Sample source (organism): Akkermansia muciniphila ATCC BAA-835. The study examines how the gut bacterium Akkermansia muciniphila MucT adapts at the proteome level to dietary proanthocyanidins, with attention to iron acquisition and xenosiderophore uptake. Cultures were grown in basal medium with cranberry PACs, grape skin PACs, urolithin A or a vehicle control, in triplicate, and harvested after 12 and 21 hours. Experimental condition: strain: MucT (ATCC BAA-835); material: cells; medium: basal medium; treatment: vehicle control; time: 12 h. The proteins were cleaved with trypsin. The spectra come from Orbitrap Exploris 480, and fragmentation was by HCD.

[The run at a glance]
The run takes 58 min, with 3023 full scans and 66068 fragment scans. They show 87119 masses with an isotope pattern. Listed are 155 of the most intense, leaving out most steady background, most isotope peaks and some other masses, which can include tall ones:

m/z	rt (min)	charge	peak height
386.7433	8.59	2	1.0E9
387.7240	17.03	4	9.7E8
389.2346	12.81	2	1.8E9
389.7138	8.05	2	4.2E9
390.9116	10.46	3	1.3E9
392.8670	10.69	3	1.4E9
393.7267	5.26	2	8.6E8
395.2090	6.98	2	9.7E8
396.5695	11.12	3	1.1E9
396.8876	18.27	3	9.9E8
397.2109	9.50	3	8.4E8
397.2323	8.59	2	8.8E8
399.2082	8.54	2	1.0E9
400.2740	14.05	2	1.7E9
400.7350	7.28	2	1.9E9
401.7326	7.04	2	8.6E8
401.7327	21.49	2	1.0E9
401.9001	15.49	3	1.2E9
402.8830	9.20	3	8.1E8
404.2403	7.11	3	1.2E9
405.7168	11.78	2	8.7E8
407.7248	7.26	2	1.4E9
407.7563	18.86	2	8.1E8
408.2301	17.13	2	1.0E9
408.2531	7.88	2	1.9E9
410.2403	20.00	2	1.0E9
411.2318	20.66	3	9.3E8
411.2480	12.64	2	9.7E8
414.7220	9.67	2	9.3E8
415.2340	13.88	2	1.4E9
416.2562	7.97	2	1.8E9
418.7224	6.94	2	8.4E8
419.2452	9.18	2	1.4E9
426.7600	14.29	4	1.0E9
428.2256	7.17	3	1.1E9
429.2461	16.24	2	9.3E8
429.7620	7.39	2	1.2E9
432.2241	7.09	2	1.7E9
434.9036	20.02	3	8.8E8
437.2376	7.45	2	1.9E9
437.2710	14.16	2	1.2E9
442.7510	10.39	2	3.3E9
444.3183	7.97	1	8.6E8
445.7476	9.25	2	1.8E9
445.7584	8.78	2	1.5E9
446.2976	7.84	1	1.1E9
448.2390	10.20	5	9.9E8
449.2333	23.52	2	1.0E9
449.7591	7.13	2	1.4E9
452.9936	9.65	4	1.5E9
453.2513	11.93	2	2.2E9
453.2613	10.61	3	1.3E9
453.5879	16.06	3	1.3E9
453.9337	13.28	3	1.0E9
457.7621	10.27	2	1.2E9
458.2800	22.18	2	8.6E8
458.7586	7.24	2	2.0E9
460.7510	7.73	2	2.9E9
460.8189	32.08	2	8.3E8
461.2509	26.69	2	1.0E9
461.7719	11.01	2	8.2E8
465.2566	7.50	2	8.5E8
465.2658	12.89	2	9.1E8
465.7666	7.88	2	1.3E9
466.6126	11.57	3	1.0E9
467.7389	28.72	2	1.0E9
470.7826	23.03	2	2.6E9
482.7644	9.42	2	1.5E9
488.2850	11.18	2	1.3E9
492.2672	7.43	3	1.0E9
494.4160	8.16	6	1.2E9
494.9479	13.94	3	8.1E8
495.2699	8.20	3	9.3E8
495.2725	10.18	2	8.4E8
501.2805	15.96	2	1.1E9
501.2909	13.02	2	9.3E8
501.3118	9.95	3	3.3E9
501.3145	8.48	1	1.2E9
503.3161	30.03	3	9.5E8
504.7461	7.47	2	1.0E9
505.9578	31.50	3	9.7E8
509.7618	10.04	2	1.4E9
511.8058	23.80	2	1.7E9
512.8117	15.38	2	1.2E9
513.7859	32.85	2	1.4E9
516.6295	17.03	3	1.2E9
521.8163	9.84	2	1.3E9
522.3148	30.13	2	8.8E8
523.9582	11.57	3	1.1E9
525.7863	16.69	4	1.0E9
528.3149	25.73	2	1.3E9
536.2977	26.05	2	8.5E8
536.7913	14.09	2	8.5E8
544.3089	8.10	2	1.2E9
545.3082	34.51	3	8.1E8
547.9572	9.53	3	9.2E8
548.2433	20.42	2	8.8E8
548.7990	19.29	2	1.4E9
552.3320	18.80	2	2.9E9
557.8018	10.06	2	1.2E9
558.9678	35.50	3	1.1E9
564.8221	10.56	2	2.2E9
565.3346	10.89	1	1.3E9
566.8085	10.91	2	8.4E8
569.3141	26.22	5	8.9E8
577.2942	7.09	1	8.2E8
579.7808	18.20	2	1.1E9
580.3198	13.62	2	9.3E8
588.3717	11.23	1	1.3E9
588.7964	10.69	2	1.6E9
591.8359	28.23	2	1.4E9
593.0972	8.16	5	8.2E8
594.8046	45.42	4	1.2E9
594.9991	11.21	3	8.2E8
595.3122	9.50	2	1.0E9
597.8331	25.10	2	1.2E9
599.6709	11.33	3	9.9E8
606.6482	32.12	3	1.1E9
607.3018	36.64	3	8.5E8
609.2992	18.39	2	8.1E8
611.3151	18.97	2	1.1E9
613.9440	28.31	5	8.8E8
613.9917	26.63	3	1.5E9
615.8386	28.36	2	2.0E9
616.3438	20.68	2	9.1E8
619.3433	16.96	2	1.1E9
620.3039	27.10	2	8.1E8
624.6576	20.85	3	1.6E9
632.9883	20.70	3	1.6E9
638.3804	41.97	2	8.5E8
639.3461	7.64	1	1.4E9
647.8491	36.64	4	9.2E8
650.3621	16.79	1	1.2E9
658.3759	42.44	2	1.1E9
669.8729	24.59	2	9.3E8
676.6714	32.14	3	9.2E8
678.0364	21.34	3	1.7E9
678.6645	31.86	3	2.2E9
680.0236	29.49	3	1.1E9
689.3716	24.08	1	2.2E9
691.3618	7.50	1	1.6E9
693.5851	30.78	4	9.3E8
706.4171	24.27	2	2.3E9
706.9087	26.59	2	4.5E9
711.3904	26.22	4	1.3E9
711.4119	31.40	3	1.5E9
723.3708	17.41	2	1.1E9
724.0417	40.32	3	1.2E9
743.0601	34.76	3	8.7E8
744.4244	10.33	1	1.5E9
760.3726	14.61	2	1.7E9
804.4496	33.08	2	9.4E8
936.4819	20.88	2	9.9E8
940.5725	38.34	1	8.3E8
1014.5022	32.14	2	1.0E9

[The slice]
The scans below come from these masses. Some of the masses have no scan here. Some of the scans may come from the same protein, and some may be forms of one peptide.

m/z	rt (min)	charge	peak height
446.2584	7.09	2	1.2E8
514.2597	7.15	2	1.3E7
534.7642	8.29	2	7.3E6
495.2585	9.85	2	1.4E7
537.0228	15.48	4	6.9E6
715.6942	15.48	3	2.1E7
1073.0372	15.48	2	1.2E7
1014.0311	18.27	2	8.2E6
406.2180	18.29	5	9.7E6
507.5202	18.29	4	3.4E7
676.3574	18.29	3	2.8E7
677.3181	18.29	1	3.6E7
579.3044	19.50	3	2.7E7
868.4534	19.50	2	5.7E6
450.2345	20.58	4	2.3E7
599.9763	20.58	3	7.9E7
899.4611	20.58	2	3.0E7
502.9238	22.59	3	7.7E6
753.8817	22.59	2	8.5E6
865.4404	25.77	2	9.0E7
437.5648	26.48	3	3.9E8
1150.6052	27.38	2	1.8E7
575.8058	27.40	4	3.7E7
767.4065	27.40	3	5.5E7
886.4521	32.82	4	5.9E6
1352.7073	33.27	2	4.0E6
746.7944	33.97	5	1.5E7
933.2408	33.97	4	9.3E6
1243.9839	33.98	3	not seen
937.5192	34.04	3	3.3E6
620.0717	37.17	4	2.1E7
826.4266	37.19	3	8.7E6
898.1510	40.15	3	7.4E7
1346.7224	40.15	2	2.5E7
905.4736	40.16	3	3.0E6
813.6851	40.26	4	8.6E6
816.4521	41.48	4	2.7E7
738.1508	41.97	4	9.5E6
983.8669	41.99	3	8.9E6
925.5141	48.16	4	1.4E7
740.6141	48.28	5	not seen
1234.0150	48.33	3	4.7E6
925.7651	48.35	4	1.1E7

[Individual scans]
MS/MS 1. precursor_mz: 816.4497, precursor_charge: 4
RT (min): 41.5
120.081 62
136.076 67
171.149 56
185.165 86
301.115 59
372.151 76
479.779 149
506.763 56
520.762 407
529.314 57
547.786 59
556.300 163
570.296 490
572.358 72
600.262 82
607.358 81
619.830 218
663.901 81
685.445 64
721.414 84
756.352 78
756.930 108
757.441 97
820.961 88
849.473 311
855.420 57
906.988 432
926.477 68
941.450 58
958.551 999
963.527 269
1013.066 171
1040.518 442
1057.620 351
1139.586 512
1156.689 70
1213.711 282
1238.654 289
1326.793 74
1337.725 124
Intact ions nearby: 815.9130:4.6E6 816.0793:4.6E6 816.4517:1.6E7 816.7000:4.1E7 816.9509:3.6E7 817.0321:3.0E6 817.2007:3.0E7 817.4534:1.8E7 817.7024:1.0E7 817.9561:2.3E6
Best hit: VSQVIHDFNVVVIDGGAADLGVVPGSKLAVMR (0.90)
Matched peaks: y9 at 958.55, b10 at 1139.59, b10²⁺ at 570.30, b9 at 1040.52, y19²⁺ at 906.99, b9²⁺ at 520.76, y10 at 1057.62, y18²⁺ at 849.47, b11 at 1238.65, y12 at 1213.71, y20²⁺ at 963.53, b11²⁺ at 619.83, y21²⁺ at 1013.07, y9²⁺ at 479.78, b12 at 1337.73, y15²⁺ at 756.93, y17²⁺ at 820.96, y14²⁺ at 721.41, y13²⁺ at 663.90, y12²⁺ at 607.36, y13 at 1326.79, y11 at 1156.69, b8 at 926.48, imm. F at 120.08, int DGGA at 301.12, y10²⁺ at 529.31

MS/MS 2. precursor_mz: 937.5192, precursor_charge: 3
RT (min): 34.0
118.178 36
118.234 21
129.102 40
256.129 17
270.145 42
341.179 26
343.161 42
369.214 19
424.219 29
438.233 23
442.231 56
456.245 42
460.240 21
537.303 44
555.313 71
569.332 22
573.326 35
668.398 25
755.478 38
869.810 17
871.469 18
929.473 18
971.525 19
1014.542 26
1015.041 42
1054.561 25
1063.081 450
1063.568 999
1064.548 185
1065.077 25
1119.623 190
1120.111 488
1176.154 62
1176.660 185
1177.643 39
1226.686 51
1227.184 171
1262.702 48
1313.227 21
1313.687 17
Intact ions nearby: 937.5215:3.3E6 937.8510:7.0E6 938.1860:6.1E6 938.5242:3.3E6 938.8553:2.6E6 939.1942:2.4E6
Best hit: VSTATILPSTVTAGERVEAGDVVVSVRP (0.90)
Matched peaks: y21²⁺ at 1063.08, y22²⁺ at 1119.62, b6-H2O at 555.31, y23²⁺ at 1176.15, b5-H2O at 442.23, y12 at 1226.69, b3-H2O at 270.15, int AGDV at 343.16, y20²⁺+i at 1015.04, y7 at 755.48, b6 at 573.33, y20²⁺ at 1014.54, b4-H2O at 341.18, b7-H2O at 668.40, y21-NH3²⁺ at 1054.56, b5 at 460.24, b10 at 971.53

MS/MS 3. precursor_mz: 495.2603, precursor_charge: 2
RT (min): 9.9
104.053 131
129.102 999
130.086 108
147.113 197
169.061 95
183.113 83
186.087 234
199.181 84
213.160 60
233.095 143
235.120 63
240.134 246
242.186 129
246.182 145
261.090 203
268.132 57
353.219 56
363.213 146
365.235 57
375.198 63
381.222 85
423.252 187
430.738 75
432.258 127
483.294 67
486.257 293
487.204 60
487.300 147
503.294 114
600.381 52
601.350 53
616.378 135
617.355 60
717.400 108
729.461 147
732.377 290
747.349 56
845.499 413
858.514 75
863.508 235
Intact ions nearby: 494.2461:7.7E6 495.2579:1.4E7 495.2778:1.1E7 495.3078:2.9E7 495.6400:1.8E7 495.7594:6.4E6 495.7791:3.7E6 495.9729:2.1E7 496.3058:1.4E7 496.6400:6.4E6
Best hit: EKDELEVK (0.99)
Matched peaks: y1-H2O at 129.10, parent-H2O²⁺ at 486.26, y6 at 732.38, b2-H2O at 240.13, y1 at 147.11, y2 at 246.18, y1-NH3 at 130.09, y7²⁺ at 430.74, y5 at 617.36, int DELE at 487.20
Looks chimeric with: MEIIKNNK, 2+, precursor 495.28. Ions: b2 at 261.09, y3 at 375.20, y4 at 503.29, y5 at 616.38, y6 at 729.46

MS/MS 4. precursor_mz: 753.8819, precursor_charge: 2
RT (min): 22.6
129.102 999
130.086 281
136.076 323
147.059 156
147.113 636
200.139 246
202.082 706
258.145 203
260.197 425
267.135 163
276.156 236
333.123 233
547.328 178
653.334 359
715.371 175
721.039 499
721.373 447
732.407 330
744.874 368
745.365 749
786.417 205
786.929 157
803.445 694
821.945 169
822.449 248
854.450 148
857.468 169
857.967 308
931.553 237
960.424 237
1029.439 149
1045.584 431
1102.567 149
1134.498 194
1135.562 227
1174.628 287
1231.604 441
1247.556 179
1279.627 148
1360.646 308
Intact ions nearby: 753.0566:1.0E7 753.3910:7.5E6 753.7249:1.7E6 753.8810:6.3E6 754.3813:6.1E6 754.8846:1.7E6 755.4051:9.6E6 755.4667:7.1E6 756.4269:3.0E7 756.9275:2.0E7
Best hit: NLNGLRGEFTEEK (0.90)
Matched peaks: y1-H2O at 129.10, parent-NH3²⁺ at 745.37, y1 at 147.11, b11 at 1231.60, parent-H2O²⁺ at 744.87, b12 at 1360.65, y1-NH3 at 130.09, a2 at 200.14, y2 at 276.16, y2-H2O at 258.15, b10 at 1102.57, y11 at 1279.63, b8 at 854.45

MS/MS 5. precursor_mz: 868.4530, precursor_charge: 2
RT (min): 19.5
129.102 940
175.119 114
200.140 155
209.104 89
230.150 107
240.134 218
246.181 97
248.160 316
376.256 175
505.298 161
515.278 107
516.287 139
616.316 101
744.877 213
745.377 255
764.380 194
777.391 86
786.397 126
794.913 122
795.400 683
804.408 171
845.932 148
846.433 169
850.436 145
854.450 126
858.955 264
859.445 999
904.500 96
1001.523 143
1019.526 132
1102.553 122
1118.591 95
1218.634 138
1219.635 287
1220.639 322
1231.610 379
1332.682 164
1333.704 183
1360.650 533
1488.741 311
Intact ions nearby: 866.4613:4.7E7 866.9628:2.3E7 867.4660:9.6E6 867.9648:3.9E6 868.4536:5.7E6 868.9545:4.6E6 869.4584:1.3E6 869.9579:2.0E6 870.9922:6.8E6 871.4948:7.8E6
Relative to scan 4, the neutral mass is about 229.14 Da heavier. Recurring here: that scan's b8, b10, b11 and b12. Shifted by that mass: that scan's y1 to 376.26 (y3 here), y2 to 505.30 (y4 here).
Best hit: NLNGLRGEFTEEKTK (0.99)
Matched peaks: parent-H2O²⁺ at 859.45, y1-H2O at 129.10, b14²⁺ at 795.40, b12 at 1360.65, b11 at 1231.61, y2 at 248.16, b13 at 1488.74, b13²⁺+i at 745.38, b13²⁺ at 744.88, y3 at 376.26, y4 at 505.30, a2 at 200.14, b9 at 1001.52, b14-H2O²⁺ at 786.40, b8 at 854.45, b10 at 1102.55, y2-H2O at 230.15

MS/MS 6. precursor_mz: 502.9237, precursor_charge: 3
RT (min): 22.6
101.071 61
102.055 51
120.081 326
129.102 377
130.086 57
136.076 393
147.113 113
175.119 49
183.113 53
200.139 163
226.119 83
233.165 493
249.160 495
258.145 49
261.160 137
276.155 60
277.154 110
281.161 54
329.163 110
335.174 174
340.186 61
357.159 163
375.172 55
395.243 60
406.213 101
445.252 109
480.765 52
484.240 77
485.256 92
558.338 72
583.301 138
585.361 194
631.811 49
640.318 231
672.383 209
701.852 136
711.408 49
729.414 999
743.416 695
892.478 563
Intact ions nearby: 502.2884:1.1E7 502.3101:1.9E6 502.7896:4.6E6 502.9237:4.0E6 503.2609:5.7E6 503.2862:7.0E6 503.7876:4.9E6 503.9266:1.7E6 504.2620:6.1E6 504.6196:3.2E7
Best hit: NLNGLRGEFTEEK (0.90)
Matched peaks: y1-H2O at 129.10, imm. F at 120.08, y11²⁺ at 640.32, a2 at 200.14, y10²⁺ at 583.30, y1 at 147.11, y2 at 276.16, y1-NH3 at 130.09, imm. E at 102.06, y2-H2O at 258.15, y11-NH3²⁺ at 631.81
Looks chimeric with: FIANLQAAR, 2+, precursor 502.29. Ions: y1 at 175.12, b2 at 261.16, y4 at 445.25, y5 at 558.34, y6 at 672.38, y7 at 743.42

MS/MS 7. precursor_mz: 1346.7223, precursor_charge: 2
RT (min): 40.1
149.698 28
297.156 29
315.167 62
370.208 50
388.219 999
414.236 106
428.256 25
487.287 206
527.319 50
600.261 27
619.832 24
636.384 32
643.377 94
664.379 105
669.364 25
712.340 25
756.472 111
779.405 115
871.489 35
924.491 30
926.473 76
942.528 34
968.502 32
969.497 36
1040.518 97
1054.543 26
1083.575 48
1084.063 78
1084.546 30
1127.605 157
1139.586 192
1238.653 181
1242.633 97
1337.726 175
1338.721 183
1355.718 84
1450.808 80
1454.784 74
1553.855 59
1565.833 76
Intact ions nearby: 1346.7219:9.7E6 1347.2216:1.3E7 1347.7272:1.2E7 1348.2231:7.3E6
Compared with scan 1, the neutral mass is about 570.34 Da lighter. Shared peaks include that scan's b8, b9, b10, b11 and b12. Shifted by that mass: scan 1's y9 to 388.22 (y4 here), y10 to 487.29 (y5 here), y12 to 643.38 (y7 here).
Best hit: VSQVIHDFNVVVIDGGAADLGVVPGSK (0.99)
Matched peaks: y4 at 388.22, y5 at 487.29, b10 at 1139.59, b12+i at 1338.72, b11 at 1238.65, b12 at 1337.73, y13 at 1127.61, b7 at 779.41, b4 at 414.24, b6 at 664.38, b9 at 1040.52, y14 at 1242.63, y7 at 643.38, y15 at 1355.72, b13 at 1450.81, b8 at 926.47, b14 at 1565.83, y16 at 1454.78, b3 at 315.17, y17 at 1553.86, y4-H2O at 370.21, b5 at 527.32, y9 at 871.49, y10 at 942.53, a6 at 636.38, b3-H2O at 297.16, y15-H2O²⁺ at 669.36

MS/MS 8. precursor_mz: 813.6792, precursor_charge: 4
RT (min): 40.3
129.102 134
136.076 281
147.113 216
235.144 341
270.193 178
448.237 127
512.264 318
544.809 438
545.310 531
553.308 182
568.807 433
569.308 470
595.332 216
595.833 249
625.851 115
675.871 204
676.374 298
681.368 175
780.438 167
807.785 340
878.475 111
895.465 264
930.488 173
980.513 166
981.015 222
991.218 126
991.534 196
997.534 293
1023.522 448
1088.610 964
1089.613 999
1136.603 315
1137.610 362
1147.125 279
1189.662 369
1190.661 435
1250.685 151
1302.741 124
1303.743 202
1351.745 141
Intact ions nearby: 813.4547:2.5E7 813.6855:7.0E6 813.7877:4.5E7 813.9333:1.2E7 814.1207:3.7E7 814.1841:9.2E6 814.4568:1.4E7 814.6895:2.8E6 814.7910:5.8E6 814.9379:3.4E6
Best hit: YVDFLVKNEALTNDINALTKEKDELEVK (0.60)
Matched peaks: a2 at 235.14, imm. Y at 136.08, y17²⁺+i at 981.02, y1 at 147.11, y17²⁺ at 980.51, y1-H2O at 129.10
Looks chimeric with: RIPADQVDQLLTPIFDREAIK, 3+, precursor 813.45. Ions: b2 at 270.19, b5 at 553.31, b6 at 681.37, b7 at 780.44, y7 at 878.48, b8 at 895.47, b9 at 1023.52, y9 at 1088.61, b10 at 1136.60, y10 at 1189.66, y11 at 1302.74

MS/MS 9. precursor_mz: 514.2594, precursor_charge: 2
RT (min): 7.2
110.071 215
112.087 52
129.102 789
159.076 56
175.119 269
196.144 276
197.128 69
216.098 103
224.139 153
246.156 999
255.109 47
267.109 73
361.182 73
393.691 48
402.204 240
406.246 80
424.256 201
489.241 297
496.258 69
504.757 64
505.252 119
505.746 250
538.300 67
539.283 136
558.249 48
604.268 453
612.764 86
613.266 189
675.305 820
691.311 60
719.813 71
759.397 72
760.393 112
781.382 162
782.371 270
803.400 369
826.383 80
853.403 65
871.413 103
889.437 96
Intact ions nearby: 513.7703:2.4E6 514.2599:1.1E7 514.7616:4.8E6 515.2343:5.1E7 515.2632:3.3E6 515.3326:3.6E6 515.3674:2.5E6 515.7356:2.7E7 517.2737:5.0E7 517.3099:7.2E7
Best hit: (pyro)-QLKADQDAR (0.90)
Matched peaks: y2 at 246.16, y6 at 675.31, y5 at 604.27, y7 at 803.40, y4 at 489.24, b7 at 782.37, y1 at 175.12, parent-NH3²⁺ at 505.75, y7²⁺ at 402.20, b4 at 424.26, b5 at 539.28, parent-H2O²⁺ at 505.25, b4-H2O at 406.25, y3 at 361.18, a2 at 197.13, b8 at 853.40, imm. R-NH3 at 112.09, y7-NH3²⁺ at 393.69

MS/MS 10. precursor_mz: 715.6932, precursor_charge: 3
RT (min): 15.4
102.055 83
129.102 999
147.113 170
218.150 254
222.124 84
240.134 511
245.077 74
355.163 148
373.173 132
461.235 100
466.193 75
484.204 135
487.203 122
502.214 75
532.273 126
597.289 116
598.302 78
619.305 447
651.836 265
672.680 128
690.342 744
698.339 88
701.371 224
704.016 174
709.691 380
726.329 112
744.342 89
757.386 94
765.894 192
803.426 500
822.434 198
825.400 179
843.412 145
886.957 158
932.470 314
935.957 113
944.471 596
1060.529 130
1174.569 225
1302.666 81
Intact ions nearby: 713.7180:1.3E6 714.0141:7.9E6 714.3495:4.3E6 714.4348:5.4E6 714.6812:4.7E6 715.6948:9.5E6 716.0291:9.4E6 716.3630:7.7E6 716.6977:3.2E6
Best hit: EKDELEVKNQELASANEAK (0.99)
Matched peaks: y1-H2O at 129.10, y7 at 690.34, y17²⁺ at 944.47, b2-H2O at 240.13, y8 at 803.43, y6 at 619.31, parent-H2O³⁺ at 709.69, y9 at 932.47, y12²⁺ at 651.84, y2 at 218.15, y11 at 1174.57, y13²⁺ at 701.37, y15²⁺ at 822.43, y14²⁺ at 765.89, b7-H2O at 825.40, y1 at 147.11, y16²⁺ at 886.96, b3-H2O at 355.16, b7 at 843.41, b4-H2O at 484.20, b3 at 373.17, y10 at 1060.53, y18³⁺ at 672.68, y5 at 532.27, int DELE at 487.20, b5-H2O at 597.29, y17-NH3²⁺ at 935.96, b6-H2O at 726.33, y4 at 461.24, y14-NH3²⁺ at 757.39, b6 at 744.34, a1 at 102.06, y12 at 1302.67, b10-H2O²⁺ at 598.30, b4 at 502.21, int DE at 245.08

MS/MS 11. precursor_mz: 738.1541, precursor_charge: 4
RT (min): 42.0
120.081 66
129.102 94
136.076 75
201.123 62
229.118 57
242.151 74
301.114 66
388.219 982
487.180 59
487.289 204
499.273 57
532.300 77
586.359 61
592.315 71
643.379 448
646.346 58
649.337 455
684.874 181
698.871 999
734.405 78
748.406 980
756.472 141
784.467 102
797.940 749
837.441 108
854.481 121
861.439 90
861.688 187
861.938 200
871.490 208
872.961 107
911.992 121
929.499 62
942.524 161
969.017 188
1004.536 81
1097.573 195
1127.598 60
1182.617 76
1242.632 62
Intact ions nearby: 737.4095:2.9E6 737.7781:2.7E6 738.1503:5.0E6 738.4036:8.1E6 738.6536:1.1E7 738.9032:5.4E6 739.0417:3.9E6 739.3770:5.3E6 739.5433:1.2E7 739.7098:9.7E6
Against scan 7, the neutral mass is about 257.16 Da heavier. Shared peaks include scan 7's y4, y5, y7, y9, y10, y13 and y14. Shifted by that mass: scan 7's b5 to 784.47 (b7 here).
Best hit: TRVSQVIHDFNVVVIDGGAADLGVVPGSK (0.99)
Matched peaks: b12²⁺ at 698.87, y4 at 388.22, b13²⁺ at 748.41, b14²⁺ at 797.94, b11²⁺ at 649.34, y7 at 643.38, y9 at 871.49, y5 at 487.29, b21²⁺ at 1097.57, b18²⁺ at 969.02, y10 at 942.52, a7 at 756.47, b15²⁺ at 854.48, b16²⁺ at 911.99, b7 at 784.47, y1-H2O at 129.10, b19²⁺ at 1004.54, b14³⁺ at 532.30, b23²⁺ at 1182.62, b10²⁺ at 592.32, int DGGA at 301.11, imm. F at 120.08, int ID-CO at 201.12, y14 at 1242.63, y6 at 586.36, y13 at 1127.60, b18³⁺ at 646.35, b13³⁺ at 499.27, int ID at 229.12

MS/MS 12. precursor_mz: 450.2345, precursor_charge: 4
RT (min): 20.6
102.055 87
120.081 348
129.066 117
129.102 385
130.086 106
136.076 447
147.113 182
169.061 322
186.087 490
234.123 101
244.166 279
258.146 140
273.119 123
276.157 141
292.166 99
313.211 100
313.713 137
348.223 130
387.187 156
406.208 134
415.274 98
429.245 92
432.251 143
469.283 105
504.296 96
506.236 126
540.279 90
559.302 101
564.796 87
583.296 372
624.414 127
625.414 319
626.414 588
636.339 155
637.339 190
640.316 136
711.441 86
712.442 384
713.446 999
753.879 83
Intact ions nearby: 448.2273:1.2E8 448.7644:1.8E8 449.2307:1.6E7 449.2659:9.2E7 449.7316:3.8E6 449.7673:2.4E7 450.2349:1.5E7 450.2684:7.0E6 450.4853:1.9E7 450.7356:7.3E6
Relative to scan 6, the neutral mass is about 291.16 Da heavier. The peaks in common include scan 6's y1, y2, y10²⁺ and y11²⁺.
Best hit: YKNLNGLRGEFTEEK (0.99)
Matched peaks: imm. Y at 136.08, y1-H2O at 129.10, y10²⁺ at 583.30, imm. F at 120.08, y1 at 147.11, y3-H2O at 387.19, y2 at 276.16, y2-H2O at 258.15, y11²⁺ at 640.32, b3 at 406.21, y1-NH3 at 130.09, b2 at 292.17, b10-NH3²⁺ at 564.80, imm. E at 102.06, y13²⁺ at 753.88

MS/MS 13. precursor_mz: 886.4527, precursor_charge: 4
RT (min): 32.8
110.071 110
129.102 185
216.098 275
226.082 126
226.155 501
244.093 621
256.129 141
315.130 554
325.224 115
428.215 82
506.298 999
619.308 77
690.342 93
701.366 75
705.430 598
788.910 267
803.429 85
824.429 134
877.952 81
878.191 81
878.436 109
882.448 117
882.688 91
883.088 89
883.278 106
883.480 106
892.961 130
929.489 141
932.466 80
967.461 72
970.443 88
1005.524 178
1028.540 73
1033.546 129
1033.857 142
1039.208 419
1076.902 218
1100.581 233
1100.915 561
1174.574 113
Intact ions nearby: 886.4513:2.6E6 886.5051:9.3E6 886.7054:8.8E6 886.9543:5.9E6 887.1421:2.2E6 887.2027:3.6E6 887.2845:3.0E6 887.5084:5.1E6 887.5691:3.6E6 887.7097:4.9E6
Against scan 10, the neutral mass is about 1397.72 Da heavier. The peaks in common include scan 10's y6, y7, y8, y9, y11 and y13²⁺.
Best hit: NEALTNDINALTKEKDELEVKNQELASANEAK (0.90)
Matched peaks: b2 at 244.09, y30³⁺+i at 1100.92, b3 at 315.13, y28³⁺ at 1039.21, a2 at 216.10, y30³⁺ at 1100.58, y29³⁺ at 1076.90, y1-H2O at 129.10, y27³⁺ at 1005.52, b2-H2O at 226.08, y11 at 1174.57, y16-NH3²⁺ at 878.44, y7 at 690.34, y8 at 803.43, b4 at 428.22, y16-H2O²⁺ at 877.95, y9 at 932.47, y6 at 619.31, y13²⁺ at 701.37, b9-H2O at 967.46

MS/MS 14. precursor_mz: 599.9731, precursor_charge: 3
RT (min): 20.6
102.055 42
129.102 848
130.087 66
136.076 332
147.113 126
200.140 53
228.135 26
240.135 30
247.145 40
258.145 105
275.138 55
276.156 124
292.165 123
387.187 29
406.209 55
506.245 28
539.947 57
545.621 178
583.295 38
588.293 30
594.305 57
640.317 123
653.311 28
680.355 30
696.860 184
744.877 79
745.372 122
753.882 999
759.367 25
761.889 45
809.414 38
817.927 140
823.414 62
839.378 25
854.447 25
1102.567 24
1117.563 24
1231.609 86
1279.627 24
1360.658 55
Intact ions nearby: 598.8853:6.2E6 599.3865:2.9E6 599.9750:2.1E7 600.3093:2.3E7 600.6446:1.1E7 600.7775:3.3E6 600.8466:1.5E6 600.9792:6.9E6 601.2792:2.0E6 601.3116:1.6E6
Same neutral mass as scan 12, at another charge and at about the same time. The peaks in common include that scan's b2, b3, y1, y2, y10²⁺, y11²⁺ and y13²⁺.
Best hit: YKNLNGLRGEFTEEK (0.90)
Matched peaks: y13²⁺ at 753.88, y1-H2O at 129.10, imm. Y at 136.08, y12²⁺ at 696.86, y14³⁺ at 545.62, y14²⁺ at 817.93, y1 at 147.11, y2 at 276.16, y11²⁺ at 640.32, b2 at 292.17, y13-NH3²⁺ at 745.37, y2-H2O at 258.15, y13-H2O²⁺ at 744.88, y1-NH3 at 130.09, parent-NH3³⁺ at 594.31, b3 at 406.21, b2-NH3 at 275.14, int NL-CO at 200.14, b13²⁺ at 761.89, imm. E at 102.06, y10²⁺ at 583.30, y14-NH3²⁺ at 809.41, y3-H2O at 387.19, y4 at 506.25, y5 at 653.31, int NL at 228.14, y7 at 839.38, y11 at 1279.63

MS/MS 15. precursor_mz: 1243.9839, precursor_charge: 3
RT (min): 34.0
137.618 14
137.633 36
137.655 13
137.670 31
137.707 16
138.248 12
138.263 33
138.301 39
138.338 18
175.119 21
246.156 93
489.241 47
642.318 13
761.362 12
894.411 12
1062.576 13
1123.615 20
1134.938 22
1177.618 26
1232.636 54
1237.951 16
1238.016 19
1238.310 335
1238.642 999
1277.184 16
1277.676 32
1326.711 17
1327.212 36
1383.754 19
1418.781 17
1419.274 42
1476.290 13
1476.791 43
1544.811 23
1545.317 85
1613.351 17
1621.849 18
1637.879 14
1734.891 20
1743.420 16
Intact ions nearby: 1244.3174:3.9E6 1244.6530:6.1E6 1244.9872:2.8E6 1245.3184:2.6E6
Against scan 9, the neutral mass is about 2702.43 Da heavier. The peaks in common include scan 9's y1, y2 and y4.
Best hit: QAEQGKHDAIVAETEQLVVNNAALRQLKADQDAR (0.60)
Matched peaks: parent-NH3³⁺+i at 1238.64, parent-NH3³⁺ at 1238.31, y2 at 246.16, y22-H2O²⁺ at 1232.64, y4 at 489.24, y27²⁺+i at 1476.79, y26²⁺+i at 1419.27, y24²⁺+i at 1327.21, y23²⁺+i at 1277.68, b11 at 1177.62, y28²⁺ at 1544.81, y1 at 175.12, y24²⁺ at 1326.71, y26²⁺ at 1418.78, y23²⁺ at 1277.18, y27²⁺ at 1476.29, b6 at 642.32, b7-H2O at 761.36, b8 at 894.41

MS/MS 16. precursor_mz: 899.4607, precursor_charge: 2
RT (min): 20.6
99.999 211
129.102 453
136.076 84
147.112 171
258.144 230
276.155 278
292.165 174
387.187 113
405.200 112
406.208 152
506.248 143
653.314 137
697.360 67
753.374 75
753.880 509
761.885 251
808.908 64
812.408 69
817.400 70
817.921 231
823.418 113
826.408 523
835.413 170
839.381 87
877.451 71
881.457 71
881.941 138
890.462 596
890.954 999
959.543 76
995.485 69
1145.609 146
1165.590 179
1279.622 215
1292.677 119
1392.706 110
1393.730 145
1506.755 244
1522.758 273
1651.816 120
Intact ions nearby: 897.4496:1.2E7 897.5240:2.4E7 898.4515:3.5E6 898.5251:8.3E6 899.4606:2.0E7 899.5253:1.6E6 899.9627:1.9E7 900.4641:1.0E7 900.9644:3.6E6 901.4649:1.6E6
The same neutral mass as scan 12, in a different charge state and at about the same time. Shared peaks include scan 12's b2, b3, y1, y2 and y13²⁺.
Best hit: YKNLNGLRGEFTEEK (0.99)
Matched peaks: parent-NH3²⁺ at 890.95, parent-H2O²⁺ at 890.46, b14²⁺ at 826.41, y13²⁺ at 753.88, y1-H2O at 129.10, y2 at 276.16, b13 at 1522.76, b13²⁺ at 761.89, y13 at 1506.76, y14²⁺ at 817.92, y2-H2O at 258.14, y11 at 1279.62, y10 at 1165.59, b2 at 292.17, y1 at 147.11, b3 at 406.21, b10 at 1145.61, b12 at 1393.73, y4 at 506.25, y5 at 653.31, b14 at 1651.82, b11 at 1292.68, y3-H2O at 387.19, y3 at 405.20, y12 at 1392.71, y7 at 839.38, imm. Y at 136.08, b8 at 959.54, b13-NH3²⁺ at 753.37, b14-H2O²⁺ at 817.40, y8 at 995.49, b12²⁺ at 697.36, y14-H2O²⁺ at 808.91

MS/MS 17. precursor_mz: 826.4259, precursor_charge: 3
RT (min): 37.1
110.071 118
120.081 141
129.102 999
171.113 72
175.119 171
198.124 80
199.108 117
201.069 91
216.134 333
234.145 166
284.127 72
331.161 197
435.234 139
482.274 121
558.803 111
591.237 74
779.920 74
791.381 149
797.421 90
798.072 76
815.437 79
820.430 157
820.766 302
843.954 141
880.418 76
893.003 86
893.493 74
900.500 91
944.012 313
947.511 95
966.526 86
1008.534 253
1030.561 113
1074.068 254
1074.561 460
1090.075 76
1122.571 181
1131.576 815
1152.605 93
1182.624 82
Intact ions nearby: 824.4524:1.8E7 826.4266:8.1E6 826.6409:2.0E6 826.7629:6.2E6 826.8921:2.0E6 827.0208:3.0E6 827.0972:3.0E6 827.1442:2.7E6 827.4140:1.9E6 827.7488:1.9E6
Best hit: SKDMESIQAIADRIKGLEEESK (0.90)
Matched peaks: y1-H2O at 129.10, y20²⁺ at 1131.58, y19²⁺+i at 1074.56, b2 at 216.13, y17²⁺ at 944.01, parent-H2O³⁺+i at 820.77, y19²⁺ at 1074.07, y18²⁺ at 1008.53, b3 at 331.16, b20²⁺ at 1122.57, y2 at 234.15, parent-H2O³⁺ at 820.43, y7 at 791.38, b15²⁺ at 843.95, b2-NH3 at 199.11, y16²⁺ at 900.50, b2-H2O at 198.12, b5 at 591.24, y14²⁺ at 779.92, int GL at 171.11

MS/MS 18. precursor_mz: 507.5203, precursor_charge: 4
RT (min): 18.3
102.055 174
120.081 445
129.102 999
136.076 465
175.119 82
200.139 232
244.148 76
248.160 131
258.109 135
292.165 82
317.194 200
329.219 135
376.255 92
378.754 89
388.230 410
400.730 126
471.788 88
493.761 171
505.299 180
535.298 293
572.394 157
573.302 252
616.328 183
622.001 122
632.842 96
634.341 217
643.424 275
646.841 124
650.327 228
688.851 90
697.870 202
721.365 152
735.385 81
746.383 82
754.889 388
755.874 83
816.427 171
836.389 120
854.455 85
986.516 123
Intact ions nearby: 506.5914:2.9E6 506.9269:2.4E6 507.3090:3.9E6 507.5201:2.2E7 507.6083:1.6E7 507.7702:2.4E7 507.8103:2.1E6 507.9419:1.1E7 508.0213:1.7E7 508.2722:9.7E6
Compared with scan 12, the neutral mass is about 229.14 Da heavier. Recurring here: scan 12's b2. Moved by the same mass, divided by the ion's charge: that scan's y1 to 376.26 (y3 here), y2 to 505.30 (y4 here), y10²⁺ to 697.87 (y12²⁺ here), y11²⁺ to 754.89 (y13²⁺ here).
Best hit: YKNLNGLRGEFTEEKTK (0.99)
Matched peaks: y1-H2O at 129.10, imm. Y at 136.08, imm. F at 120.08, y13²⁺ at 754.89, b10²⁺ at 573.30, y5 at 634.34, y12²⁺ at 697.87, y5-H2O at 616.33, y4 at 505.30, imm. E at 102.06, y2 at 248.16, b11²⁺ at 646.84, y16³⁺ at 622.00, y3 at 376.26, b12-NH3²⁺ at 688.85, b2 at 292.17, y13-NH3²⁺ at 746.38, y6 at 735.39, y4-H2O²⁺ at 244.15
Looks chimeric with: SKKEVLDADFAAAR, 3+, precursor 507.61. Ions: y1 at 175.12, y3 at 317.19, y4 at 388.23, y5 at 535.30, y6 at 650.33, y7 at 721.37, y8 at 836.39, b9 at 986.52

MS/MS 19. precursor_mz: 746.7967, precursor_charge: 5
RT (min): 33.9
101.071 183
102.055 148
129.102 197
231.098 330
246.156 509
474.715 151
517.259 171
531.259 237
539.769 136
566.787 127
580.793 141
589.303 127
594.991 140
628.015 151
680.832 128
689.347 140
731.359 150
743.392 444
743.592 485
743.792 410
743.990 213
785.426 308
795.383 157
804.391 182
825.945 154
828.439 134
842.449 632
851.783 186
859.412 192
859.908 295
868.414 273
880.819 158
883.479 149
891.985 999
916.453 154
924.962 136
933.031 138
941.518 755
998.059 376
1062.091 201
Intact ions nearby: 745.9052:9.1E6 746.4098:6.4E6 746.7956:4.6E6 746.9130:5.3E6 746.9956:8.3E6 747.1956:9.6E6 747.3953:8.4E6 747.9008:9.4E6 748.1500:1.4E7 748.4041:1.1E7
Best hit: QAEQGKHDAIVAETEQLVVNNAALRQLKADQDAR (0.90)
Matched peaks: y16²⁺ at 891.99, y17²⁺ at 941.52, y15²⁺ at 842.45, y2 at 246.16, parent-NH3⁵⁺+i at 743.59, parent-NH3⁵⁺ at 743.39, parent-NH3⁵⁺+2i at 743.79, y18²⁺ at 998.06, int ET at 231.10, y14²⁺ at 785.43, b16-NH3²⁺ at 859.91, b16²⁺ at 868.41, b10-NH3²⁺ at 531.26, parent-NH3⁵⁺+3i at 743.99, y19²⁺ at 1062.09, b16-H2O²⁺ at 859.41, y23³⁺ at 851.78, a1 at 101.07, b15²⁺ at 804.39, b15-H2O²⁺ at 795.38, b17-NH3²⁺ at 916.45, y17³⁺ at 628.02, b9-NH3²⁺ at 474.72, b14-NH3²⁺ at 731.36, y16-NH3²⁺ at 883.48, imm. E at 102.06, b11-NH3²⁺ at 580.79, y16³⁺ at 594.99, b13²⁺ at 689.35, b10²⁺ at 539.77, b17²⁺ at 924.96, b13-NH3²⁺ at 680.83, b11²⁺ at 589.30

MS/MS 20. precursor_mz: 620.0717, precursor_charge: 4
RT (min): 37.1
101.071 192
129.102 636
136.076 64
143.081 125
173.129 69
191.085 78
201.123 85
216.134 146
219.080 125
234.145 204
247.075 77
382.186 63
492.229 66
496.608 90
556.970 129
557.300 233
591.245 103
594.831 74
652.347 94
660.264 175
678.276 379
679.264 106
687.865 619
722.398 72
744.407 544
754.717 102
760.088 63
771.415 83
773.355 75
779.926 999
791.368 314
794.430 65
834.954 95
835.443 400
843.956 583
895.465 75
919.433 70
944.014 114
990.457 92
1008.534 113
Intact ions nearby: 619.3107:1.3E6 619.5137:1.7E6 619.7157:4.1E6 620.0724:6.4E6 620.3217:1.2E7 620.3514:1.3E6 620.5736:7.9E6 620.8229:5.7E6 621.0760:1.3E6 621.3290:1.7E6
The same neutral mass as scan 17, in a different charge state and at about the same time. The peaks in common include scan 17's b2, b5, y2, y14²⁺, y17²⁺ and y18²⁺.
Best hit: SKDMESIQAIADRIKGLEEESK (0.99)
Matched peaks: y14²⁺ at 779.93, y1-H2O at 129.10, y12²⁺ at 687.87, y13²⁺ at 744.41, b6 at 678.28, b7 at 791.37, y2 at 234.15, imm. Q at 101.07, b6-H2O at 660.26, b2 at 216.13, int DM-CO at 219.08, y17²⁺ at 944.01, y18²⁺ at 1008.53, b5 at 591.25, y20³⁺ at 754.72, y11²⁺ at 652.35, b9 at 990.46, y13³⁺ at 496.61, int SI at 201.12, y14-NH3²⁺ at 771.42, int DM at 247.08, b7-H2O at 773.36, y10²⁺ at 594.83, int SI-CO at 173.13, y4 at 492.23

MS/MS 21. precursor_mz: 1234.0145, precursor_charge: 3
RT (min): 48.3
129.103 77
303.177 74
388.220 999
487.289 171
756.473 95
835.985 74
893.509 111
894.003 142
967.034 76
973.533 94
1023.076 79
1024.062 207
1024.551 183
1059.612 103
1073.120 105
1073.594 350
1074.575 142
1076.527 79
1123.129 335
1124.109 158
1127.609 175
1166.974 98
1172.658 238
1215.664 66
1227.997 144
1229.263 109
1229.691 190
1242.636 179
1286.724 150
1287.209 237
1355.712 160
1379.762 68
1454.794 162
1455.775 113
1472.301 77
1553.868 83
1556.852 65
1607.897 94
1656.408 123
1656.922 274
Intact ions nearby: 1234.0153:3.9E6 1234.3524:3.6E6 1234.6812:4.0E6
Best hit: LSPPNLKTRVSQVIHDFNVVVIDGGAADLGVVPGSK as its M+1 isotope (0.90)
Matched peaks: y4 at 388.22, b19²⁺ at 1073.59, b20²⁺ at 1123.13, b32²⁺+i at 1656.92, b21²⁺ at 1172.66, b18²⁺ at 1024.06, y14 at 1242.64, y13 at 1127.61, y5 at 487.29, y16 at 1454.79, y15 at 1355.71, b23²⁺ at 1286.72, parent-NH3³⁺ at 1228.00, b16²⁺+i at 894.00, y22-H2O²⁺ at 1074.58, b32²⁺ at 1656.41, b16²⁺ at 893.51, y34³⁺ at 1166.97, y8 at 756.47, y17 at 1553.87, y1-H2O at 129.10, b28²⁺ at 1472.30, b17²⁺ at 967.03, b15²⁺ at 835.99

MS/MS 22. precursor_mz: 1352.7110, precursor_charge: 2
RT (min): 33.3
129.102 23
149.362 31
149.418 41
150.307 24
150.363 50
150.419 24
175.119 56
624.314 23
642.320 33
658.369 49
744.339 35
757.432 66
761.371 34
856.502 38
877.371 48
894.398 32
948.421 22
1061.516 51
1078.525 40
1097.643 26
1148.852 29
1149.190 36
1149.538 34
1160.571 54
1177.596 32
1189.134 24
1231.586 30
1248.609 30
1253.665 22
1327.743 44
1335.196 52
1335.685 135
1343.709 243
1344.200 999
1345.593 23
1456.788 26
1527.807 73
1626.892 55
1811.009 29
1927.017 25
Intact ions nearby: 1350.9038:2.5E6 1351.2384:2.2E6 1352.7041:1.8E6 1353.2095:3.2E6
Best hit: QAEQGKHDAIVAETEQLVVNNAALR (0.90)
Matched peaks: parent-NH3²⁺ at 1344.20, parent-H2O²⁺ at 1343.71, y14 at 1527.81, y7 at 757.43, y1 at 175.12, y15 at 1626.89, b11-NH3 at 1160.57, b10-NH3 at 1061.52, y6 at 658.37, b8-NH3 at 877.37, y12 at 1327.74, b10 at 1078.53, y8 at 856.50, b7-H2O at 761.37, b6 at 642.32, b8 at 894.40, b11 at 1177.60, b12-NH3 at 1231.59, b12 at 1248.61, y17 at 1811.01, y10 at 1097.64, y13 at 1456.79, b6-H2O at 624.31, b9-NH3 at 948.42

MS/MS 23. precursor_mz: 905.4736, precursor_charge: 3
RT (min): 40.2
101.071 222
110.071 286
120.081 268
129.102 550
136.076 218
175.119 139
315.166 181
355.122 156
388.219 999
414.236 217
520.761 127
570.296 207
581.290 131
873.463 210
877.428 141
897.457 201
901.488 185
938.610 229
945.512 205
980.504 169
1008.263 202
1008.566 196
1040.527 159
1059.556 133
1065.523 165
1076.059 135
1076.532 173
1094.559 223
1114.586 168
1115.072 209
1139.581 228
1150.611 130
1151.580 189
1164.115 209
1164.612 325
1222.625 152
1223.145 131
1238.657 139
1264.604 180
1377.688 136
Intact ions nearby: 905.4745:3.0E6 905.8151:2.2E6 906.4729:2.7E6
Best hit: VSQVIHDFNVVVIDGGAADLGVVPGSK and a sodium ion in place of a proton (+21.982 Da), position not fixed by the fragments (0.40)
Matched peaks: y4 at 388.22, y1-H2O at 129.10, b23²⁺+i at 1164.61, imm. H at 110.07, imm. F at 120.08, b10 at 1139.58, y22²⁺ at 1094.56, imm. Q at 101.07, b4 at 414.24, b23²⁺ at 1164.12, b10²⁺ at 570.30, b3 at 315.17, y14 at 1264.60, b22²⁺ at 1114.59, b9 at 1040.53, b11 at 1238.66, y15 at 1377.69, b9²⁺ at 520.76

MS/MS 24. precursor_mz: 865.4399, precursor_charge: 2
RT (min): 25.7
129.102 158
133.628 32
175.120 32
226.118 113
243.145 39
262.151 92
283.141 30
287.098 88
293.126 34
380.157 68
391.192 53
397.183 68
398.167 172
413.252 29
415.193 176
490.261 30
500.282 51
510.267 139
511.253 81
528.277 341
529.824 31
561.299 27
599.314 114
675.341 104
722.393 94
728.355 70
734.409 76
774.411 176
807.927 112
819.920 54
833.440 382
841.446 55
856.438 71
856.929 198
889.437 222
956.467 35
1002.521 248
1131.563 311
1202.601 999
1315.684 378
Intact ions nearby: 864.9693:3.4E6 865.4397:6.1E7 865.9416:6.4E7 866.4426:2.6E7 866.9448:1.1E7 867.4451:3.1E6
Best hit: DGNKIAELDVNAVESR (0.99)
Matched peaks: y11 at 1202.60, y12 at 1315.68, b5 at 528.28, y10 at 1131.56, y9 at 1002.52, y8 at 889.44, parent-NH3²⁺ at 856.93, b4 at 415.19, y7 at 774.41, b4-NH3 at 398.17, b5-H2O at 510.27, b6 at 599.31, y15²⁺ at 807.93, y6 at 675.34, y13²⁺ at 722.39, y2 at 262.15, b3 at 287.10, b5-NH3 at 511.25, parent-H2O²⁺ at 856.44, b7 at 728.36, b4-H2O at 397.18, b8 at 841.45, y3 at 391.19, a5 at 500.28, int NK at 243.15, b9 at 956.47, y1 at 175.12, y4 at 490.26, int GNKI at 413.25, y5 at 561.30

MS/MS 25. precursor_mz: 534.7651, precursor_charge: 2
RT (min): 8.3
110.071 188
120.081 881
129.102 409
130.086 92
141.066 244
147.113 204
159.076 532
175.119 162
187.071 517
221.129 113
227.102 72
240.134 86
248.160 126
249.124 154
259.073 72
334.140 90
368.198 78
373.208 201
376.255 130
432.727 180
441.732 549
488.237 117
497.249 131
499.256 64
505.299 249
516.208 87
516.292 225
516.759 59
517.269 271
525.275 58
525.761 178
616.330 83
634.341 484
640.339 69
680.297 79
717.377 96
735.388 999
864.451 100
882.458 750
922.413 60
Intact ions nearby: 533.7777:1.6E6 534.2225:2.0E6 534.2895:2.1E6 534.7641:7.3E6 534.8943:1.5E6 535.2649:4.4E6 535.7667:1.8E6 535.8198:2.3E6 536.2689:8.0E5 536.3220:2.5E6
Against scan 5, the neutral mass is about 667.38 Da lighter. The peaks in common include that scan's y2, y3 and y4. Moved by the same mass: that scan's b8 to 187.07 (b2 here), b9 to 334.14 (b3 here).
Best hit: GEFTEEKTK (0.99)
Matched peaks: y6 at 735.39, imm. F at 120.08, y7 at 882.46, y7²⁺ at 441.73, a2 at 159.08, b2 at 187.07, y5 at 634.34, y1-H2O at 129.10, y4 at 505.30, y1 at 147.11, y7-H2O²⁺ at 432.73, parent-H2O²⁺ at 525.76, int FT at 249.12, y8-H2O²⁺ at 497.25, y3 at 376.26, y2 at 248.16, int TEEK at 488.24, int FT-CO at 221.13, y7-H2O at 864.45, y6-H2O at 717.38, y1-NH3 at 130.09, b3 at 334.14, y5-H2O at 616.33, y6²⁺ at 368.20, b8 at 922.41

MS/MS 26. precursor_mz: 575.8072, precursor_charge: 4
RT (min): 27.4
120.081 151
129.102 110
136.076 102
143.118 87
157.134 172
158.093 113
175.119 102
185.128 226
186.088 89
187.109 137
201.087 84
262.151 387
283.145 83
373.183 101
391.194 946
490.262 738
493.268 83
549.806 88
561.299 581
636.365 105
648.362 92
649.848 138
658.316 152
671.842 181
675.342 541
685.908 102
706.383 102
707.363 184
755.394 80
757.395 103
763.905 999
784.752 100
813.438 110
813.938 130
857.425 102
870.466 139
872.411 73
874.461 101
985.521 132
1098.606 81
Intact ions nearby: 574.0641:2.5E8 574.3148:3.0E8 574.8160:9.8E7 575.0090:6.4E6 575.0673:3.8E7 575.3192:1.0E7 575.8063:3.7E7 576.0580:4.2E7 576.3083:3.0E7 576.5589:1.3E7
Compared with scan 24, the neutral mass is about 570.33 Da heavier. Recurring here: that scan's y1, y2, y3, y4, y5 and y6. Shifted by that mass: scan 24's b3 to 857.43 (b8 here), b4 to 985.52 (b9 here), b5 to 1098.61 (b10 here).
Best hit: LAVMRDGNKIAELDVNAVESR (0.99)
Matched peaks: b14²⁺ at 763.91, y3 at 391.19, y4 at 490.26, y5 at 561.30, y6 at 675.34, y2 at 262.15, b2 at 185.13, a2 at 157.13, y6-NH3 at 658.32, b16²⁺ at 870.47, b12²⁺ at 649.85, b9 at 985.52, b15²⁺+i at 813.94, y1-NH3 at 158.09, b15²⁺ at 813.44, b8 at 857.43, y1 at 175.12, y3-H2O at 373.18, int NA at 186.09, b10²⁺ at 549.81, int AE at 201.09, b9²⁺ at 493.27, b10 at 1098.61, b14-NH3²⁺ at 755.39, y8-NH3 at 872.41

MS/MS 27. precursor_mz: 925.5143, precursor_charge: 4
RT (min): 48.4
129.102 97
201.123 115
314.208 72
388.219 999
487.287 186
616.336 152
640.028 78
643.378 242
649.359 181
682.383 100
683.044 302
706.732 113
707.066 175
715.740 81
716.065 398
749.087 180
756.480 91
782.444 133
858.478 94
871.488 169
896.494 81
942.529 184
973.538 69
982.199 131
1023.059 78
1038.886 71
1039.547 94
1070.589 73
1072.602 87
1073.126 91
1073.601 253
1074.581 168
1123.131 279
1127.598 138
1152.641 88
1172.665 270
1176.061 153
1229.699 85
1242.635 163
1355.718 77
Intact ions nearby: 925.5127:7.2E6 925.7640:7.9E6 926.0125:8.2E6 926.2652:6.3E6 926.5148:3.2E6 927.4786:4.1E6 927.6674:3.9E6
Against scan 11, the neutral mass is about 749.44 Da heavier. Recurring here: that scan's y4, y5, y7, y9, y10, y13 and y14. Moved by the same mass, divided by the ion's charge: that scan's b12²⁺ to 1073.60 (b19²⁺ here), b13²⁺ to 1123.13 (b20²⁺ here), b13³⁺ to 749.09 (b20³⁺ here), b14²⁺ to 1172.67 (b21²⁺ here).
Best hit: LSPPNLKTRVSQVIHDFNVVVIDGGAADLGVVPGSK (0.90)
Matched peaks: y4 at 388.22, b19³⁺ at 716.07, b18³⁺ at 683.04, b20²⁺ at 1123.13, b21²⁺ at 1172.67, b19²⁺ at 1073.60, y7 at 643.38, y5 at 487.29, y10 at 942.53, b20³⁺ at 749.09, y9 at 871.49, y14 at 1242.64, y13 at 1127.60, b2 at 201.12, y1-H2O at 129.10, y15 at 1355.72, y12 at 1070.59

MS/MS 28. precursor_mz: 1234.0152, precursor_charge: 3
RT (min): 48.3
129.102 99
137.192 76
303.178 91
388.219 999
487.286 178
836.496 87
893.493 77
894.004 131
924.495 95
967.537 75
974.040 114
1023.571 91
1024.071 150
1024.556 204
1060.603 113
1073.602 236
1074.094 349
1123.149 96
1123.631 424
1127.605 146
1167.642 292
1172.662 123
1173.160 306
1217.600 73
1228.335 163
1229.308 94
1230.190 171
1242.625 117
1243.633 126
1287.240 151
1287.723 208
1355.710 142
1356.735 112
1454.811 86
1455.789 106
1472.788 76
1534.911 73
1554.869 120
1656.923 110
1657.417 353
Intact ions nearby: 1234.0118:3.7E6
Best hit: LSPPN(deam)LKTRVSQVIHDFNVVVIDGGAADLGVVPGSK (0.45); else LSPPNLKTRVSQ(deam)VIHDFNVVVIDGGAADLGVVPGSK (0.35)
Localization is not certain.
Matched peaks, assuming the first: y4 at 388.22, b20²⁺ at 1123.63, b32²⁺+i at 1657.42, b19²⁺ at 1074.09, b21²⁺ at 1173.16, b18²⁺ at 1024.56, y5 at 487.29, parent-NH3³⁺ at 1228.34, b23²⁺ at 1287.24, y13 at 1127.61, y15 at 1355.71, b16²⁺ at 894.00, y14+i at 1243.63, y14 at 1242.63, b32²⁺ at 1656.92, y1-H2O at 129.10, b15²⁺ at 836.50, y16 at 1454.81, b28²⁺ at 1472.79, b17²⁺ at 967.54, b14 at 1534.91

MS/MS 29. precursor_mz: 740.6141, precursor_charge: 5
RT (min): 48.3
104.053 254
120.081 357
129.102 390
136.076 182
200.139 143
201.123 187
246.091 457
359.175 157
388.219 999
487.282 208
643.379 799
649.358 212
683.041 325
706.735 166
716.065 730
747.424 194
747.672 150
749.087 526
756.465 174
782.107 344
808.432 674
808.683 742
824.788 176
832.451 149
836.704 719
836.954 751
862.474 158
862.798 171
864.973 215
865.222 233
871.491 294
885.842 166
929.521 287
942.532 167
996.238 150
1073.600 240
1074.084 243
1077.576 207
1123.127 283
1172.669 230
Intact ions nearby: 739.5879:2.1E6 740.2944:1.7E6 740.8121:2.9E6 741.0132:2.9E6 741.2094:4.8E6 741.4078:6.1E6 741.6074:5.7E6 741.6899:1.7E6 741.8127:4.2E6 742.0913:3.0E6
Same neutral mass as scan 27, at another charge and at about the same time. Recurring here: that scan's b20²⁺, b20³⁺, b21²⁺, y4, y5, y7, y9 and y10.
Best hit: LSPPNLKTRVSQVIHDFNVVVIDGGAADLGVVPGSK (0.90)
Matched peaks: y4 at 388.22, y7 at 643.38, b19³⁺ at 716.07, b20³⁺ at 749.09, y1-H2O at 129.10, imm. F at 120.08, b21³⁺ at 782.11, b18³⁺ at 683.04, y9 at 871.49, b20²⁺ at 1123.13, b19²⁺ at 1073.60, b21²⁺ at 1172.67, y5 at 487.28, b2 at 201.12, y8 at 756.47, y10 at 942.53

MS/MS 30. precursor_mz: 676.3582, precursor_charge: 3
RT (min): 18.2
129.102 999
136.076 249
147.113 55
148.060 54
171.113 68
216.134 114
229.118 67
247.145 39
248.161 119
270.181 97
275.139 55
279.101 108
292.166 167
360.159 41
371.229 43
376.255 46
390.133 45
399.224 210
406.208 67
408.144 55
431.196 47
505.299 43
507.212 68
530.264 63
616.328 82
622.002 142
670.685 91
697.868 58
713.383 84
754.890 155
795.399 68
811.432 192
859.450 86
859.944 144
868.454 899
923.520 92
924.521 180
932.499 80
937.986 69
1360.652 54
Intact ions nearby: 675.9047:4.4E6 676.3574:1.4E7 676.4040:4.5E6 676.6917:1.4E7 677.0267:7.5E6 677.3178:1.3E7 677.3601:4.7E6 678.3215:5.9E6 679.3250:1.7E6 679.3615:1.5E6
Same neutral mass as scan 18, in a different charge state and at about the same time. Shared peaks include scan 18's b2, y2, y3, y4, y12²⁺, y13²⁺ and y16³⁺.
Best hit: YKNLNGLRGEFTEEKTK (0.99)
Matched peaks: y1-H2O at 129.10, y15²⁺ at 868.45, imm. Y at 136.08, y14²⁺ at 811.43, b2 at 292.17, y13²⁺ at 754.89, y15-NH3²⁺ at 859.94, y16³⁺ at 622.00, y2 at 248.16, parent-NH3³⁺ at 670.69, y15-H2O²⁺ at 859.45, y5-H2O at 616.33, y16²⁺ at 932.50, int EFTE at 507.21, int GL at 171.11, b3 at 406.21, y12²⁺ at 697.87, y1 at 147.11, b2-NH3 at 275.14, y3 at 376.26, y4 at 505.30

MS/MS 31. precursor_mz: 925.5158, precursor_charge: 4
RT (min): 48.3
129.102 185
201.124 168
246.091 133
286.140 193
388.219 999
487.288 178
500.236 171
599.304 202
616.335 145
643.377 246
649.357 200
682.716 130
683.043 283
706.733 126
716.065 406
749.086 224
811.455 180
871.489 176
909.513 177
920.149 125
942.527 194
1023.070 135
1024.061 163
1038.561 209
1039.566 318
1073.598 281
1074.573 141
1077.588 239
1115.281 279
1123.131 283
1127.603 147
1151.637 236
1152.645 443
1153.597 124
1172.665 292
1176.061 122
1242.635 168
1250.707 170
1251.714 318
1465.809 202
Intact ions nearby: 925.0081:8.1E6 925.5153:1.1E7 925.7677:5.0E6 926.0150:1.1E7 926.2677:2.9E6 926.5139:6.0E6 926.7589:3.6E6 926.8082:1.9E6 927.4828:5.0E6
The same neutral mass as scan 29, at another charge and at about the same time. Shared peaks include that scan's b20²⁺, b20³⁺, b21²⁺, y4, y5, y7, y9 and y10.
Best hit: LSPPNLKTRVSQVIHDFNVVVIDGGAADLGVVPGSK (0.90)
Matched peaks: y4 at 388.22, b19³⁺ at 716.07, b21²⁺ at 1172.67, b20²⁺ at 1123.13, b18³⁺ at 683.04, b19²⁺ at 1073.60, y7 at 643.38, b20³⁺ at 749.09, b30³⁺ at 1038.56, y10 at 942.53, int IDG at 286.14, y1-H2O at 129.10, y5 at 487.29, y9 at 871.49, y14 at 1242.64, b2 at 201.12, b18²⁺ at 1024.06, y13 at 1127.60

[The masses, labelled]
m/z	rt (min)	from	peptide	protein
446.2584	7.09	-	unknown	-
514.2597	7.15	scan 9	(pyro)-QLKADQDAR	Uncharacterized protein (B2URG9)
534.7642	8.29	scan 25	GEFTEEKTK	Uncharacterized protein (B2URG9)
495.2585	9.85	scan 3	EKDELEVK	Uncharacterized protein (B2URG9)
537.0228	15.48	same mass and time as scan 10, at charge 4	EKDELEVKNQELASANEAK	Uncharacterized protein (B2URG9)
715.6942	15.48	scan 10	EKDELEVKNQELASANEAK	Uncharacterized protein (B2URG9)
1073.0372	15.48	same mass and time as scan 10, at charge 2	EKDELEVKNQELASANEAK	Uncharacterized protein (B2URG9)
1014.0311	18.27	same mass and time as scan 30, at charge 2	YKNLNGLRGEFTEEKTK	Uncharacterized protein (B2URG9)
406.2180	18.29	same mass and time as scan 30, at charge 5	YKNLNGLRGEFTEEKTK	Uncharacterized protein (B2URG9)
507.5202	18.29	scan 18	YKNLNGLRGEFTEEKTK	Uncharacterized protein (B2URG9)
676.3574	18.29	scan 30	YKNLNGLRGEFTEEKTK	Uncharacterized protein (B2URG9)
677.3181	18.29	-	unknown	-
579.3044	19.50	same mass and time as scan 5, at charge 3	NLNGLRGEFTEEKTK	Uncharacterized protein (B2URG9)
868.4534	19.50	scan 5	NLNGLRGEFTEEKTK	Uncharacterized protein (B2URG9)
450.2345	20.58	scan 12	YKNLNGLRGEFTEEK	Uncharacterized protein (B2URG9)
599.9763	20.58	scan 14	YKNLNGLRGEFTEEK	Uncharacterized protein (B2URG9)
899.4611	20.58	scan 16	YKNLNGLRGEFTEEK	Uncharacterized protein (B2URG9)
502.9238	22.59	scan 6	NLNGLRGEFTEEK	Uncharacterized protein (B2URG9)
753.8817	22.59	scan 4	NLNGLRGEFTEEK	Uncharacterized protein (B2URG9)
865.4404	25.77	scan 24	DGNKIAELDVNAVESR	Uncharacterized protein (B2URG9)
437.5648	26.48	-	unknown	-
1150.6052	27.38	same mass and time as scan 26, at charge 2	LAVMRDGNKIAELDVNAVESR	Uncharacterized protein (B2URG9)
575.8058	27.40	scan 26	LAVMRDGNKIAELDVNAVESR	Uncharacterized protein (B2URG9)
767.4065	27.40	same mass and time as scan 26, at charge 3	LAVMRDGNKIAELDVNAVESR	Uncharacterized protein (B2URG9)
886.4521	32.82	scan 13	NEALTNDINALTKEKDELEVKNQELASANEAK	Uncharacterized protein (B2URG9)
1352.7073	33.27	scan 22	QAEQGKHDAIVAETEQLVVNNAALR	Uncharacterized protein (B2URG9)
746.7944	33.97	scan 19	QAEQGKHDAIVAETEQLVVNNAALRQLKADQDAR	Uncharacterized protein (B2URG9)
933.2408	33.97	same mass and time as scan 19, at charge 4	QAEQGKHDAIVAETEQLVVNNAALRQLKADQDAR	Uncharacterized protein (B2URG9)
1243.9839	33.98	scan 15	QAEQGKHDAIVAETEQLVVNNAALRQLKADQDAR (uncertain)	Uncharacterized protein (B2URG9), if the peptide is right
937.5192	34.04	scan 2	VSTATILPSTVTAGERVEAGDVVVSVRP	Uncharacterized protein (B2URG9)
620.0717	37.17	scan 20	SKDMESIQAIADRIKGLEEESK	Uncharacterized protein (B2URG9)
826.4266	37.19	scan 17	SKDMESIQAIADRIKGLEEESK	Uncharacterized protein (B2URG9)
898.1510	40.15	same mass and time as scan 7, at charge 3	VSQVIHDFNVVVIDGGAADLGVVPGSK	Uncharacterized protein (B2URG9)
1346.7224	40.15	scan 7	VSQVIHDFNVVVIDGGAADLGVVPGSK	Uncharacterized protein (B2URG9)
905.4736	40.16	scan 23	VSQVIHDFNVVVIDGGAADLGVVPGSK + a sodium ion in place of a proton (+21.982 Da) (site open) (only a guess)	Uncharacterized protein (B2URG9), if the peptide is right
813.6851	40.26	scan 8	YVDFLVKNEALTNDINALTKEKDELEVK (uncertain)	Uncharacterized protein (B2URG9), if the peptide is right
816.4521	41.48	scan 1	VSQVIHDFNVVVIDGGAADLGVVPGSKLAVMR	Uncharacterized protein (B2URG9)
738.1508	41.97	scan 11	TRVSQVIHDFNVVVIDGGAADLGVVPGSK	Uncharacterized protein (B2URG9)
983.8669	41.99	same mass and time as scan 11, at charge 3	TRVSQVIHDFNVVVIDGGAADLGVVPGSK	Uncharacterized protein (B2URG9)
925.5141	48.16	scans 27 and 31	LSPPNLKTRVSQVIHDFNVVVIDGGAADLGVVPGSK	Uncharacterized protein (B2URG9)
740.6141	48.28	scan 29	LSPPNLKTRVSQVIHDFNVVVIDGGAADLGVVPGSK	Uncharacterized protein (B2URG9)
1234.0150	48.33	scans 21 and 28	LSPPNLKTRVSQVIHDFNVVVIDGGAADLGVVPGSK as its M+1 isotope	Uncharacterized protein (B2URG9)
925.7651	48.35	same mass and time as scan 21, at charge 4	LSPPNLKTRVSQVIHDFNVVVIDGGAADLGVVPGSK as its M+1 isotope	Uncharacterized protein (B2URG9)

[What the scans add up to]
- Scans 1, 2, 3, 4, 5, 6, 7, 9, 10, 11, 12, 13, 14, 16, 17, 18, 19, 20, 21, 22, 24, 25, 26, 27, 29, 30 and 31: 19 peptides of Uncharacterized protein (Amuc_1229, B2URG9). These scans cover residues 39-55, 63-94, 112-133 and 140-258 of its 258 residues. Scans 8, 15, 23 and 28 may belong here too.